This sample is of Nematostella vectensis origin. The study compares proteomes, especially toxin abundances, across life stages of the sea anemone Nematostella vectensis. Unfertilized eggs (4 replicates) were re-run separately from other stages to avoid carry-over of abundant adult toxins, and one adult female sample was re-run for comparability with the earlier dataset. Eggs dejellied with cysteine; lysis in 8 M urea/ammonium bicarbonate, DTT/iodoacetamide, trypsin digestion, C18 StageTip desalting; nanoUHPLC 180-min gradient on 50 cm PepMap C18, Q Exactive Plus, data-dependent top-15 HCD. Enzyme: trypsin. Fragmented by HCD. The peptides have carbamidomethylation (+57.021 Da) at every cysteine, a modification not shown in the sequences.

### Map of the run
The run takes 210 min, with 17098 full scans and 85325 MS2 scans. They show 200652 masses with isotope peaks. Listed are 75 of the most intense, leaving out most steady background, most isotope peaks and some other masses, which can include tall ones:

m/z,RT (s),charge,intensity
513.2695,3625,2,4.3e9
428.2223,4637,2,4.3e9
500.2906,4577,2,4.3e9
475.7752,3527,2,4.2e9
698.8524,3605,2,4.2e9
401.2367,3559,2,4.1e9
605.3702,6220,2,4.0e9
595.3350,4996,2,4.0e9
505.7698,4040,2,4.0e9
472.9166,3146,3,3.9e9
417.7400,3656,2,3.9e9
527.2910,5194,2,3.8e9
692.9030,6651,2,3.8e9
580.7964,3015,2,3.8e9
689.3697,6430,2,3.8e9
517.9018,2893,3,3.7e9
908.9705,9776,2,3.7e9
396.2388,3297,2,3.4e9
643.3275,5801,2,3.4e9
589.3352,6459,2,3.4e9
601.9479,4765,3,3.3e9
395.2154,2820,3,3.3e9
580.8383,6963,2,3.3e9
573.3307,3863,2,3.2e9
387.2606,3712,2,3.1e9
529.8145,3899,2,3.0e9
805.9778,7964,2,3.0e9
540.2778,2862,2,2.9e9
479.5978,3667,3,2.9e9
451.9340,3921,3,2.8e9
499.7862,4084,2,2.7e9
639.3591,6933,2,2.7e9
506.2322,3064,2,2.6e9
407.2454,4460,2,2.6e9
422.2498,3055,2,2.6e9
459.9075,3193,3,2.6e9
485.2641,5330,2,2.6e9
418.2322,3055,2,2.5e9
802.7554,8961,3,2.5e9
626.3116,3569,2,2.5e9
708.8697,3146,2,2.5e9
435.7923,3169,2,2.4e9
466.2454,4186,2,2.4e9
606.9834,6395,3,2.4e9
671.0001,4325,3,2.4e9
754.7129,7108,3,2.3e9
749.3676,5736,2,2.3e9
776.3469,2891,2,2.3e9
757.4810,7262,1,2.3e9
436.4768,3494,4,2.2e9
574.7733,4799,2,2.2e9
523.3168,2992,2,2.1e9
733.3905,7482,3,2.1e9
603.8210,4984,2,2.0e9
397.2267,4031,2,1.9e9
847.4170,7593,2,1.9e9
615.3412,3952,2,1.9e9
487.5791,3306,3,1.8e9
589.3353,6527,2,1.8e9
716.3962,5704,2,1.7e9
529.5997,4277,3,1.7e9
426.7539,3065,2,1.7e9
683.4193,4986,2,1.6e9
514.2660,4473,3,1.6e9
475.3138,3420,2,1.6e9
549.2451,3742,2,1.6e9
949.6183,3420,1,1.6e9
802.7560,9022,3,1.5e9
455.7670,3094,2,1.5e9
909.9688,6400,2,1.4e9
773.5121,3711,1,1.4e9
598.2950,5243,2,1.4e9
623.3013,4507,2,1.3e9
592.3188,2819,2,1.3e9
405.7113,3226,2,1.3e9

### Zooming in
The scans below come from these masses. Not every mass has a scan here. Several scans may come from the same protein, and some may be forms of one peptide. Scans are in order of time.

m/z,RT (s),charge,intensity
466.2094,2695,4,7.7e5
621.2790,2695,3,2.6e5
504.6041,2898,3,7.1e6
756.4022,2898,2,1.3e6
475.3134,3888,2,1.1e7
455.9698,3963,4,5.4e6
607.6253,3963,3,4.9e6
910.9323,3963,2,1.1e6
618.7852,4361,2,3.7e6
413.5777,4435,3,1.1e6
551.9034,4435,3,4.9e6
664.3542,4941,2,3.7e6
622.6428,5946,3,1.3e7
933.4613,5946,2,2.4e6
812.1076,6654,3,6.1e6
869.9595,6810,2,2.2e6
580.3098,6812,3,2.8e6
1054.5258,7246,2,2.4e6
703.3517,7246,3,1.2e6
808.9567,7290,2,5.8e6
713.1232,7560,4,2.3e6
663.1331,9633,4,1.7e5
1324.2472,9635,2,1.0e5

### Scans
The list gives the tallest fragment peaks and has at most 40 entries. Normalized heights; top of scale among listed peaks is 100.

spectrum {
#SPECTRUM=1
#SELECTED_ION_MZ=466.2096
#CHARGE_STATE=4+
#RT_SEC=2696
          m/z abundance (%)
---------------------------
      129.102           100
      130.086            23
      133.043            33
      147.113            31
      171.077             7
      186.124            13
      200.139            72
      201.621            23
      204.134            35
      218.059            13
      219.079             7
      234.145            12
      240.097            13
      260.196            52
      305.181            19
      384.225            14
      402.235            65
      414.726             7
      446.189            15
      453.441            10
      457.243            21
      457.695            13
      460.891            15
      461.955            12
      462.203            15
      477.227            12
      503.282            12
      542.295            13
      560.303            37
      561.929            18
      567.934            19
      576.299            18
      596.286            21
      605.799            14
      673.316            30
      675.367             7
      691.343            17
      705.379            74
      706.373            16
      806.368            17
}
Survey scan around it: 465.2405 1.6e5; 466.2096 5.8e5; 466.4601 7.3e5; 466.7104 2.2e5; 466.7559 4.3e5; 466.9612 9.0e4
Peak labels: 147.113: y1 | 204.134: y2 | 305.181: y3 | 402.235: y4 | 201.621: y4++ | 503.282: y5 | 560.303: y6 | 691.343: y7 | 806.368: y8 | 596.286: y12++ | 477.227: y14+++ | 567.934: y17+++ | 218.059: b2 | 129.102: y1-H2O | 130.086: y1-NH3 | 186.124: y2-H2O | 384.225: y4-H2O | 542.295: y6-H2O | 133.043: a1 | 461.955: p-NH3++++ | 462.203: p-NH3++++ iso1
Candidate: CGTNTHGAEKDMGTPTGK (prob. 99%)

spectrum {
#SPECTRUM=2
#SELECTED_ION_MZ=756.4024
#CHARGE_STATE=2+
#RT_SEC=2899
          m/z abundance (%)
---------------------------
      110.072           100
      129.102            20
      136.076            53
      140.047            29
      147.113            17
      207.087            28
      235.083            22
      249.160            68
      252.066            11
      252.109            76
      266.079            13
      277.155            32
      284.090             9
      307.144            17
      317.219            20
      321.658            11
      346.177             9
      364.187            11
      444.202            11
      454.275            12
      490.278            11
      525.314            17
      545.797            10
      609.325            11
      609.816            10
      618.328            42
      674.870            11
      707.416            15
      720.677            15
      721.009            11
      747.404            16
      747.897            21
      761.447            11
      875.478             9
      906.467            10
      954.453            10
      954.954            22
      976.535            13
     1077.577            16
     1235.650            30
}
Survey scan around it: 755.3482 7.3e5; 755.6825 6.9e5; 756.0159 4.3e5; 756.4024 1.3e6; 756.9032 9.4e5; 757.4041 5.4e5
Peak labels: 147.113: y1 | 317.219: y3 | 454.275: y4 | 525.314: y5 | 761.447: y7 | 875.478: y8 | 976.535: y9 | 1077.577: y10 | 1235.650: y12 | 618.328: y12++ | 674.870: y13++ | 277.155: b2 | 364.187: b3 | 129.102: y1-H2O | 609.325: y12-H2O++ | 609.816: y12-NH3++ | 346.177: b3-H2O | 249.160: a2 | 252.109: internal NH | 110.072: H immonium | 136.076: Y immonium
Candidate: YLSATTNHVAHGLK (prob. 99%)

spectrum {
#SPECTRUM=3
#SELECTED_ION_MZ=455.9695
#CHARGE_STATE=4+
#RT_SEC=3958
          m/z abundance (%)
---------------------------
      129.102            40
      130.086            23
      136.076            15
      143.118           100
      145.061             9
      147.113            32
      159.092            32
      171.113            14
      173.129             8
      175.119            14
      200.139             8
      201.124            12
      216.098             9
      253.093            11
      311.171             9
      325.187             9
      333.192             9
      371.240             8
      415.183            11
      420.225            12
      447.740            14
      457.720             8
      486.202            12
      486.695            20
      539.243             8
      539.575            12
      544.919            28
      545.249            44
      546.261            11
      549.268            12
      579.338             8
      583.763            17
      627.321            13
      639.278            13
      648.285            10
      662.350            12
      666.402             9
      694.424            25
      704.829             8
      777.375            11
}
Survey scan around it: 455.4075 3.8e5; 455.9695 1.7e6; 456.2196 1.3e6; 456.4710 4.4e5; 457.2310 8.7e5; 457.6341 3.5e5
Peak labels: 147.113: y1 | 333.192: y2 | 420.225: y3 | 549.268: y4 | 662.350: y5 | 777.375: y6 | 457.720: y7++ | 583.763: y9++ | 648.285: y10++ | 704.829: y11++ | 171.113: b2 | 129.102: y1-H2O | 130.086: y1-NH3 | 639.278: y10-H2O++ | 143.118: a2 | 253.093: internal HD | 159.092: W immonium
Candidate: GLQNIEHDHDIESWK (prob. 99%)

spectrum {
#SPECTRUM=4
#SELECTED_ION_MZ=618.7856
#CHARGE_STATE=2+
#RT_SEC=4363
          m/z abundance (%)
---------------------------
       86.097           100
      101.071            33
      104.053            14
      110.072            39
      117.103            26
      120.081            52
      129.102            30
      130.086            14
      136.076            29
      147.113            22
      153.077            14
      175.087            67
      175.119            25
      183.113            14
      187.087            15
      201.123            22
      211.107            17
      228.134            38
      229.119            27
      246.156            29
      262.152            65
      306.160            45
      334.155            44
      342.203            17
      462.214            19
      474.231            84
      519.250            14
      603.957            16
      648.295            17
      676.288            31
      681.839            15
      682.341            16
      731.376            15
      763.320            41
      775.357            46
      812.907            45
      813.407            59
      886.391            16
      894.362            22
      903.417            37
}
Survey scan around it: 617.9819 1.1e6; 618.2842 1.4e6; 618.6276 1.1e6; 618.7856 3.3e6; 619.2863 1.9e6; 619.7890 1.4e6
Peak labels: 175.119: y1 | 262.152: y2 | 474.231: y4 | 676.288: y6 | 775.357: y7 | 903.417: y8 | 334.155: b2 | 462.214: b3 | 886.391: y8-NH3 | 306.160: a2 | 101.071: Q immonium | 120.081: F immonium
Candidate: FWQVSDPDSR (prob. 99%)

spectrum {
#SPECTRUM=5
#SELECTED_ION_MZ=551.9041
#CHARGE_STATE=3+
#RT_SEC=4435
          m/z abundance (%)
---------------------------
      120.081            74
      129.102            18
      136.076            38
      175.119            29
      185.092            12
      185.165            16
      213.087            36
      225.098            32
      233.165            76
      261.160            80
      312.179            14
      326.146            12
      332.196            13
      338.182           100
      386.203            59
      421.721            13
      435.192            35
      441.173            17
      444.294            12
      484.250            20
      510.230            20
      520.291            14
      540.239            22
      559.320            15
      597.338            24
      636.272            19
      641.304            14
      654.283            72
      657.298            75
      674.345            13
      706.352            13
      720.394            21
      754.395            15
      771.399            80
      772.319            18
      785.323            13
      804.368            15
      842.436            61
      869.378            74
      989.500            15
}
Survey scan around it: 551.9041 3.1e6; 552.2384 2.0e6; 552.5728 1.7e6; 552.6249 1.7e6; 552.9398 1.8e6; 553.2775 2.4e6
Peak labels: 175.119: y1 | 338.182: y2 | 510.230: y4 | 657.298: y5 | 772.319: y6 | 869.378: y7 | 435.192: y7++ | 225.098: b2 | 326.146: b3 | 441.173: b4 | 540.239: b5 | 654.283: b6 | 785.323: b7 | 636.272: b6-H2O | 185.092: internal PD-CO | 213.087: internal PD | 120.081: F immonium | 136.076: Y immonium
Candidate: SHTDVNMPDFGDYR (prob. 99%)

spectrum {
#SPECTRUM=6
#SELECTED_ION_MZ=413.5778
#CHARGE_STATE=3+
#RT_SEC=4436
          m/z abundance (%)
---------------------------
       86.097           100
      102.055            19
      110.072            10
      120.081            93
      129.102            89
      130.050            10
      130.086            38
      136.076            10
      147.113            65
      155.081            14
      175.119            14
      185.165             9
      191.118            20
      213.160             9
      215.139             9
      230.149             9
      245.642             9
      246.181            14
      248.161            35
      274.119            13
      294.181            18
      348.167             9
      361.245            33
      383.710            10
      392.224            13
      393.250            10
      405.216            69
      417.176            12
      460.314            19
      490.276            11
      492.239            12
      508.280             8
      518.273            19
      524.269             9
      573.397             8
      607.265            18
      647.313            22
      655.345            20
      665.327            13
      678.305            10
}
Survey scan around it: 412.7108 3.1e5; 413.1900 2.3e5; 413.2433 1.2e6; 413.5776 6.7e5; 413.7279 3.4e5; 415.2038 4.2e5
Peak labels: 147.113: y1 | 248.161: y2 | 361.245: y3 | 460.314: y4 | 573.397: y5 | 665.327: b6 | 129.102: y1-H2O | 130.086: y1-NH3 | 230.149: y2-H2O | 348.167: b3-H2O | 518.273: b5-H2O | 647.313: b6-H2O | 102.055: a1 | 185.165: internal LV-CO | 213.160: internal LV | 215.139: internal LT | 86.097: L/I immonium | 110.072: H immonium
Candidate: EVHGIELVLTK at M+1 (prob. 99%)

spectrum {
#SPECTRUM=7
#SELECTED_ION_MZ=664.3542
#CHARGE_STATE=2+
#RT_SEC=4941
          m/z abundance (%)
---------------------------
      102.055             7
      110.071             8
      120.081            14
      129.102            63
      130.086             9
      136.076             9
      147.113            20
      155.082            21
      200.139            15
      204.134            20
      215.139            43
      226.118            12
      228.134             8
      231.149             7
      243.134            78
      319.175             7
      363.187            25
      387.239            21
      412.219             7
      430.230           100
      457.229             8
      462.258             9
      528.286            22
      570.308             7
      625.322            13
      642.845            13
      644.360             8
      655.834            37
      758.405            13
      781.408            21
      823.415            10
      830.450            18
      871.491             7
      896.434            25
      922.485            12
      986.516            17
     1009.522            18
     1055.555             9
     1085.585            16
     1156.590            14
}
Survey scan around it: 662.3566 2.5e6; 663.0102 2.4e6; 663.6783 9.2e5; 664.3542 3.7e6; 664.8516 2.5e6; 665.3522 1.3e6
Peak labels: 147.113: y1 | 204.134: y2 | 430.230: y4 | 644.360: y6 | 758.405: y7 | 871.491: y8 | 986.516: y9 | 1085.585: y10 | 243.134: b2 | 457.229: b4 | 570.308: b5 | 129.102: y1-H2O | 130.086: y1-NH3 | 412.219: y4-H2O | 215.139: a2 | 200.139: internal LN-CO | 228.134: internal LN | 102.055: E immonium
Candidate: IEVDLNTIPEGK (prob. 90%)

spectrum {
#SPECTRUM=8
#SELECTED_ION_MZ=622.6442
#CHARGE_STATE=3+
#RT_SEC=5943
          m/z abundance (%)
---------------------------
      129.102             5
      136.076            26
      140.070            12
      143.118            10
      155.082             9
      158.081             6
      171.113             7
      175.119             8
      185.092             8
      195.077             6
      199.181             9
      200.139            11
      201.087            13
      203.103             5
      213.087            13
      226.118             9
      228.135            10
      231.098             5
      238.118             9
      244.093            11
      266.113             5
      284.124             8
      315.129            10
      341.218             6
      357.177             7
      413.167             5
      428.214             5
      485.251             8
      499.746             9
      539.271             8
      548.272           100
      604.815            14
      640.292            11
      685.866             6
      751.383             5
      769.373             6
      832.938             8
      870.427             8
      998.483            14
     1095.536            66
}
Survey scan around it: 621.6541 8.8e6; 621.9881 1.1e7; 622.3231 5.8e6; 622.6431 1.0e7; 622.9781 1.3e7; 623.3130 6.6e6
Peak labels: 175.119: y1 | 485.251: y3 | 769.373: y5 | 870.427: y6 | 998.483: y8 | 499.746: y8++ | 1095.536: y9 | 548.272: y9++ | 604.815: y10++ | 231.098: b2 | 539.271: y9-H2O++ | 213.087: b2-H2O | 284.124: b3-H2O | 413.167: b4-H2O | 640.292: b6-H2O | 203.103: a2 | 155.082: internal PG | 200.139: internal NL-CO | 201.087: internal AE | 226.118: internal PGA | 228.135: internal NL | 244.093: internal EN | 315.129: internal AEN | 341.218: internal NLL | 357.177: internal ENL | 428.214: internal AENL | 136.076: Y immonium
Candidate: ETAENLLPGATFHYFR (prob. 99%)

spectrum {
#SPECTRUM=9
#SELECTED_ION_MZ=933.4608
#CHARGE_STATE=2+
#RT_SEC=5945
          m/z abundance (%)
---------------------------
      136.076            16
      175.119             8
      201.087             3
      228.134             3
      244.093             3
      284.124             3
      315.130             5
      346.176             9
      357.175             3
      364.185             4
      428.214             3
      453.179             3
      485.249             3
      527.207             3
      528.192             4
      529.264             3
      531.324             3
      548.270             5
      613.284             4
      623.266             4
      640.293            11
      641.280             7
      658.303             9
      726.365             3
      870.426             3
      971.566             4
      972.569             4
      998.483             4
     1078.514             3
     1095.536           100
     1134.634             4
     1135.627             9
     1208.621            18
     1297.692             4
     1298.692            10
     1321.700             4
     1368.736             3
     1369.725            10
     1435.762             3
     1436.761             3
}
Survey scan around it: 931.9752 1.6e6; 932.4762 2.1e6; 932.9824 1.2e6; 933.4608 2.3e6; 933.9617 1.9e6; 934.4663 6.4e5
Same neutral mass as scan 8, in a different charge state and at about the same time. The peaks in common include that scan's y1, y3, y6, y8, y9 and y9++.
Peak labels: 175.119: y1 | 485.249: y3 | 870.426: y6 | 998.483: y8 | 1095.536: y9 | 548.270: y9++ | 1208.621: y10 | 1321.700: y11 | 658.303: b6 | 1078.514: y9-NH3 | 284.124: b3-H2O | 527.207: b5-H2O | 528.192: b5-NH3 | 640.293: b6-H2O | 641.280: b6-NH3 | 201.087: internal AE | 228.134: internal NL | 244.093: internal EN | 315.130: internal AEN | 357.175: internal ENL | 428.214: internal AENL | 136.076: Y immonium
Candidate: ETAENLLPGATFHYFR (prob. 99%)
Likely interfering peptide: LSYMAYYNNLVLKDR (2+), giving 364.185: b3 | 531.324: y4 | 971.566: y8 | 1297.692: y10

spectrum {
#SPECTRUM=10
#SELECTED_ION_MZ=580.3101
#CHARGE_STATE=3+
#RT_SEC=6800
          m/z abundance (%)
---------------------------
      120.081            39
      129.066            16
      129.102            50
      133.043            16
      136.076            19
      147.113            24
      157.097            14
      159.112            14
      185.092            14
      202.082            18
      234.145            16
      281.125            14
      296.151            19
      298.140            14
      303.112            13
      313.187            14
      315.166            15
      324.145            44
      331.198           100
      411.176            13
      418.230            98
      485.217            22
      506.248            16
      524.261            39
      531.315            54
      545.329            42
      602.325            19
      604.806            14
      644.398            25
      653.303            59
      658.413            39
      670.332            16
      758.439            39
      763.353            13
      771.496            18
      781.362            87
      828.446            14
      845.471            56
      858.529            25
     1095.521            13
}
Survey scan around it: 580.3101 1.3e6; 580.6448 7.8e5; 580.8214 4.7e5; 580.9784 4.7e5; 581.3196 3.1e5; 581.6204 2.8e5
Peak labels: 147.113: y1 | 234.145: y2 | 331.198: y3 | 418.230: y4 | 531.315: y5 | 644.398: y6 | 758.439: y7 | 845.471: y8 | 324.145: b2 | 411.176: b3 | 524.261: b4 | 653.303: b5 | 781.362: b6 | 1095.521: b9 | 604.806: b10++ | 129.102: y1-H2O | 313.187: y3-H2O | 157.097: y3-H2O++ | 828.446: y8-NH3 | 506.248: b4-H2O | 763.353: b6-H2O | 296.151: a2 | 185.092: internal SP | 202.082: internal SN | 315.166: internal LSN
Candidate: HWSLEQLSNLISPSK (prob. 99%)

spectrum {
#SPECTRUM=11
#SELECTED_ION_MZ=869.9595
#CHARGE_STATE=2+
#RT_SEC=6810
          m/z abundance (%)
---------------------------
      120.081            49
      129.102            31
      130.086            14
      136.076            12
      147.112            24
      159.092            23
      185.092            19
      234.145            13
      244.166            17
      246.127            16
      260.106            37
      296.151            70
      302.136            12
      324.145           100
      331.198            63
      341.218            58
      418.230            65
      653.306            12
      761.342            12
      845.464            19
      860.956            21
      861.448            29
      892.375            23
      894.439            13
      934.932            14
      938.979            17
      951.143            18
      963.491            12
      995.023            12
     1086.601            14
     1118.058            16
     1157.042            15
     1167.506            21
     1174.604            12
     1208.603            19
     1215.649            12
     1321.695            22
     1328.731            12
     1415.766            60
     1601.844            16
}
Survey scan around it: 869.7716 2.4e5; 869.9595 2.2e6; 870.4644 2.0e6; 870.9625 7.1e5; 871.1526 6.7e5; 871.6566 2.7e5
The same neutral mass as scan 10, in a different charge state and at about the same time. Shared peaks include scan 10's b2, b5, y1, y2, y3, y4 and y8.
Peak labels: 147.112: y1 | 234.145: y2 | 331.198: y3 | 418.230: y4 | 845.464: y8 | 1086.601: y10 | 1215.649: y11 | 1328.731: y12 | 1415.766: y13 | 1601.844: y14 | 324.145: b2 | 653.306: b5 | 894.439: b7 | 1208.603: b10 | 1321.695: b11 | 129.102: y1-H2O | 130.086: y1-NH3 | 296.151: a2 | 860.956: p-H2O++ | 861.448: p-NH3++ | 185.092: internal SP | 341.218: internal NLI | 159.092: W immonium
Candidate: HWSLEQLSNLISPSK (prob. 99%)

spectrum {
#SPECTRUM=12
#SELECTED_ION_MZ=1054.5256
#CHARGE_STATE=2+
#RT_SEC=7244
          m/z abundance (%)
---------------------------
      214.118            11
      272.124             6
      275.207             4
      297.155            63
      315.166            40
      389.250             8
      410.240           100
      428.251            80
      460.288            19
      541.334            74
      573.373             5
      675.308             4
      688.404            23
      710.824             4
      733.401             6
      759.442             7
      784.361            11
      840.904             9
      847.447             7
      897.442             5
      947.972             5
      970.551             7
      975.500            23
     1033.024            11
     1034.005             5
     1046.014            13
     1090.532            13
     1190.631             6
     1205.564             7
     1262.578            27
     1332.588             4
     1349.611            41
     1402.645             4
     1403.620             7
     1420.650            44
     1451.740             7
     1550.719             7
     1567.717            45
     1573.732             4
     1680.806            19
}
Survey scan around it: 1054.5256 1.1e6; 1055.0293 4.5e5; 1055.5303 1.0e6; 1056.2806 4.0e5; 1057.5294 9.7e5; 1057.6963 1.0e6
Peak labels: 275.207: y2 | 389.250: y3 | 460.288: y4 | 573.373: y5 | 733.401: y6 | 847.447: y7 | 975.500: y9 | 1090.532: y10 | 1205.564: y11 | 1262.578: y12 | 1349.611: y13 | 675.308: y13++ | 1420.650: y14 | 710.824: y14++ | 1567.717: y15 | 784.361: y15++ | 1680.806: y16 | 840.904: y16++ | 897.442: y17++ | 947.972: y18++ | 214.118: b2 | 315.166: b3 | 428.251: b4 | 541.334: b5 | 688.404: b6 | 759.442: b7 | 1332.588: y13-NH3 | 1402.645: y14-H2O | 1403.620: y14-NH3 | 297.155: b3-H2O | 410.240: b4-H2O | 1046.014: p-NH3++
Candidate: (carb)-GLTLLFASGDDGANCIANKK (prob. 90%)

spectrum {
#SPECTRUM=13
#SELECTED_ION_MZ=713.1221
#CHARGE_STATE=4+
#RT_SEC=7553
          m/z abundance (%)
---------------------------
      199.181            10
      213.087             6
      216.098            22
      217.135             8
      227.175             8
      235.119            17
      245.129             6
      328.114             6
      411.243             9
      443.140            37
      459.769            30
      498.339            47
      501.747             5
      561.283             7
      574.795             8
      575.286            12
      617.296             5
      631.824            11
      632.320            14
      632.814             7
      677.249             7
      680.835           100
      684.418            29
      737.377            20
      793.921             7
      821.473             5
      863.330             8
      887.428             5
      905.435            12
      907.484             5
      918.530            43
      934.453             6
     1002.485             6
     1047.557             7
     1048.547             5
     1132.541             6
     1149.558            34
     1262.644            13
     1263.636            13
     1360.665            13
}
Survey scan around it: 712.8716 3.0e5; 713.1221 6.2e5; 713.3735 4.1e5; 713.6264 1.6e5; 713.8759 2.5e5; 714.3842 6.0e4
Peak labels: none
Candidate: no confident match

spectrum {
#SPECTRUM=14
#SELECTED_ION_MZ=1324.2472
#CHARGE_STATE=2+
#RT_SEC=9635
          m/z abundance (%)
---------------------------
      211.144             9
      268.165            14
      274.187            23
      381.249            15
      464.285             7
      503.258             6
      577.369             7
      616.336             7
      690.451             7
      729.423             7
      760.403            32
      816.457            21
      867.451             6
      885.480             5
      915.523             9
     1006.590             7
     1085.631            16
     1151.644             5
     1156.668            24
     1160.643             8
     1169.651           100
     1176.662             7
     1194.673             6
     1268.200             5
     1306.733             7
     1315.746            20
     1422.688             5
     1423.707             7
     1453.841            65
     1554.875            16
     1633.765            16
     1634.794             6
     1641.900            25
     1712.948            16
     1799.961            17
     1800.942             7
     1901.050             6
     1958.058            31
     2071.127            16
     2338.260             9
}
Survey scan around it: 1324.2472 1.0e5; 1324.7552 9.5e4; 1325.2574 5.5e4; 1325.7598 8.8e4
Peak labels: 274.187: y2 | 503.258: y4 | 616.336: y5 | 729.423: y6 | 816.457: y7 | 915.523: y8 | 1085.631: y10 | 1156.668: y11 | 1453.841: y14 | 1554.875: y15 | 1641.900: y16 | 1712.948: y17 | 1799.961: y18 | 1901.050: y19 | 1958.058: y20 | 2071.127: y21 | 2338.260: y24 | 1169.651: y24++ | 211.144: b2 | 464.285: b5 | 577.369: b6 | 690.451: b7 | 1006.590: b11 | 1194.673: b13 | 1160.643: y24-H2O++ | 1176.662: b13-H2O | 1315.746: p-NH3++ | 268.165: internal PGI | 381.249: internal PGIL
Candidate: IPVPGILGTSASTPTVAGIVSLLNDVR (prob. 90%)

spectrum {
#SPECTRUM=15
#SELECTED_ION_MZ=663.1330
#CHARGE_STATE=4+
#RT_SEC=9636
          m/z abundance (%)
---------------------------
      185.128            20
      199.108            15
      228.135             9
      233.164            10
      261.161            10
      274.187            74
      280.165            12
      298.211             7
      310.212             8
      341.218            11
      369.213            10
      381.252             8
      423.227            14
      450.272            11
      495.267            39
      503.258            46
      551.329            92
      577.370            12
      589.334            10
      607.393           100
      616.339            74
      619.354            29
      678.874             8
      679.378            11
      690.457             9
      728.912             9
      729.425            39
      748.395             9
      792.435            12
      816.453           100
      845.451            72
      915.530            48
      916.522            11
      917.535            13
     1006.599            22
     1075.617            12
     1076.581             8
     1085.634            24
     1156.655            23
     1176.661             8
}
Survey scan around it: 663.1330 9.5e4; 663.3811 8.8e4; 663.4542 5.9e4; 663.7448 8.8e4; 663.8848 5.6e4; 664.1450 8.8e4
Peak labels: 274.187: y2 | 503.258: y4 | 616.339: y5 | 729.425: y6 | 816.453: y7 | 915.530: y8 | 1085.634: y10 | 1156.655: y11 | 310.212: b3 | 577.370: b6 | 690.457: b7 | 1006.599: b11 | 917.535: b10-H2O | 1075.617: b12-H2O | 1176.661: b13-H2O | 199.108: internal TP | 228.135: internal LN | 341.218: internal LLN | 369.213: internal PTVA | 381.252: internal PGIL
Candidate: IPVPGILGTSASTPTVAGIVSLLNDVR at M+2 (prob. 90%)

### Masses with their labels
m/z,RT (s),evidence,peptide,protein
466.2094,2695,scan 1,CGTNTHGAEKDMGTPTGK,alpha-L-fucosidase (A7RWS4)
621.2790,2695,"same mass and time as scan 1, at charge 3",CGTNTHGAEKDMGTPTGK,alpha-L-fucosidase (A7RWS4)
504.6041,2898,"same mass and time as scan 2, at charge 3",YLSATTNHVAHGLK,"Cytochrome b-c1 complex subunit Rieske, mitochondrial (A7SI73)"
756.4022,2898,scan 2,YLSATTNHVAHGLK,"Cytochrome b-c1 complex subunit Rieske, mitochondrial (A7SI73)"
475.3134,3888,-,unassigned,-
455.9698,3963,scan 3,GLQNIEHDHDIESWK,Tripeptidyl-peptidase 1 (A7S3J9)
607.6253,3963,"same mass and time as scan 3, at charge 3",GLQNIEHDHDIESWK,Tripeptidyl-peptidase 1 (A7S3J9)
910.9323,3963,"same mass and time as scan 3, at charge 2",GLQNIEHDHDIESWK,Tripeptidyl-peptidase 1 (A7S3J9)
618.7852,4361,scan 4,FWQVSDPDSR,Tripeptidyl-peptidase 1 (A7S3J9)
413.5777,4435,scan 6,EVHGIELVLTK at M+1,alpha-L-fucosidase (A7RWS4)
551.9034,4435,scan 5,SHTDVNMPDFGDYR,"Cytochrome b-c1 complex subunit Rieske, mitochondrial (A7SI73)"
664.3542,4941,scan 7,IEVDLNTIPEGK,"Cytochrome b-c1 complex subunit Rieske, mitochondrial (A7SI73)"
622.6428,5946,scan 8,ETAENLLPGATFHYFR,Tripeptidyl-peptidase 1 (A7S3J9)
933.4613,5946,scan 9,ETAENLLPGATFHYFR,Tripeptidyl-peptidase 1 (A7S3J9)
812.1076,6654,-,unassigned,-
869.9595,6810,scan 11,HWSLEQLSNLISPSK,Tripeptidyl-peptidase 1 (A7S3J9)
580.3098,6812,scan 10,HWSLEQLSNLISPSK,Tripeptidyl-peptidase 1 (A7S3J9)
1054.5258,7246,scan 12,(carb)-GLTLLFASGDDGANCIANKK,Tripeptidyl-peptidase 1 (A7S3J9)
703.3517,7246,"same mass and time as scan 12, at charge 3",(carb)-GLTLLFASGDDGANCIANKK,Tripeptidyl-peptidase 1 (A7S3J9)
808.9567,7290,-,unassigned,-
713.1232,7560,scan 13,unassigned,-
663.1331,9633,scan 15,IPVPGILGTSASTPTVAGIVSLLNDVR at M+2,Tripeptidyl-peptidase 1 (A7S3J9)
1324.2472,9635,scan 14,IPVPGILGTSASTPTVAGIVSLLNDVR,Tripeptidyl-peptidase 1 (A7S3J9)

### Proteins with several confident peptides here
- Scans 1 and 6: 2 peptides of alpha-L-fucosidase (NEMVEDRAFT_v1g203311, A7RWS4). These scans cover residues 252-269 and 427-437 of its 504 residues.
- Scans 2, 5 and 7: 3 peptides of Cytochrome b-c1 complex subunit Rieske, mitochondrial (NEMVEDRAFT_v1g212662, A7SI73). These scans cover residues 14-27, 66-79 and 138-149 of its 260 residues.
- Scans 3, 4, 8, 9, 10, 11, 12, 14 and 15: 6 peptides of Tripeptidyl-peptidase 1 (NEMVEDRAFT_v1g242624, A7S3J9). These scans cover residues 28-42, 76-85, 90-104, 140-155, 372-391 and 484-510 of its 576 residues.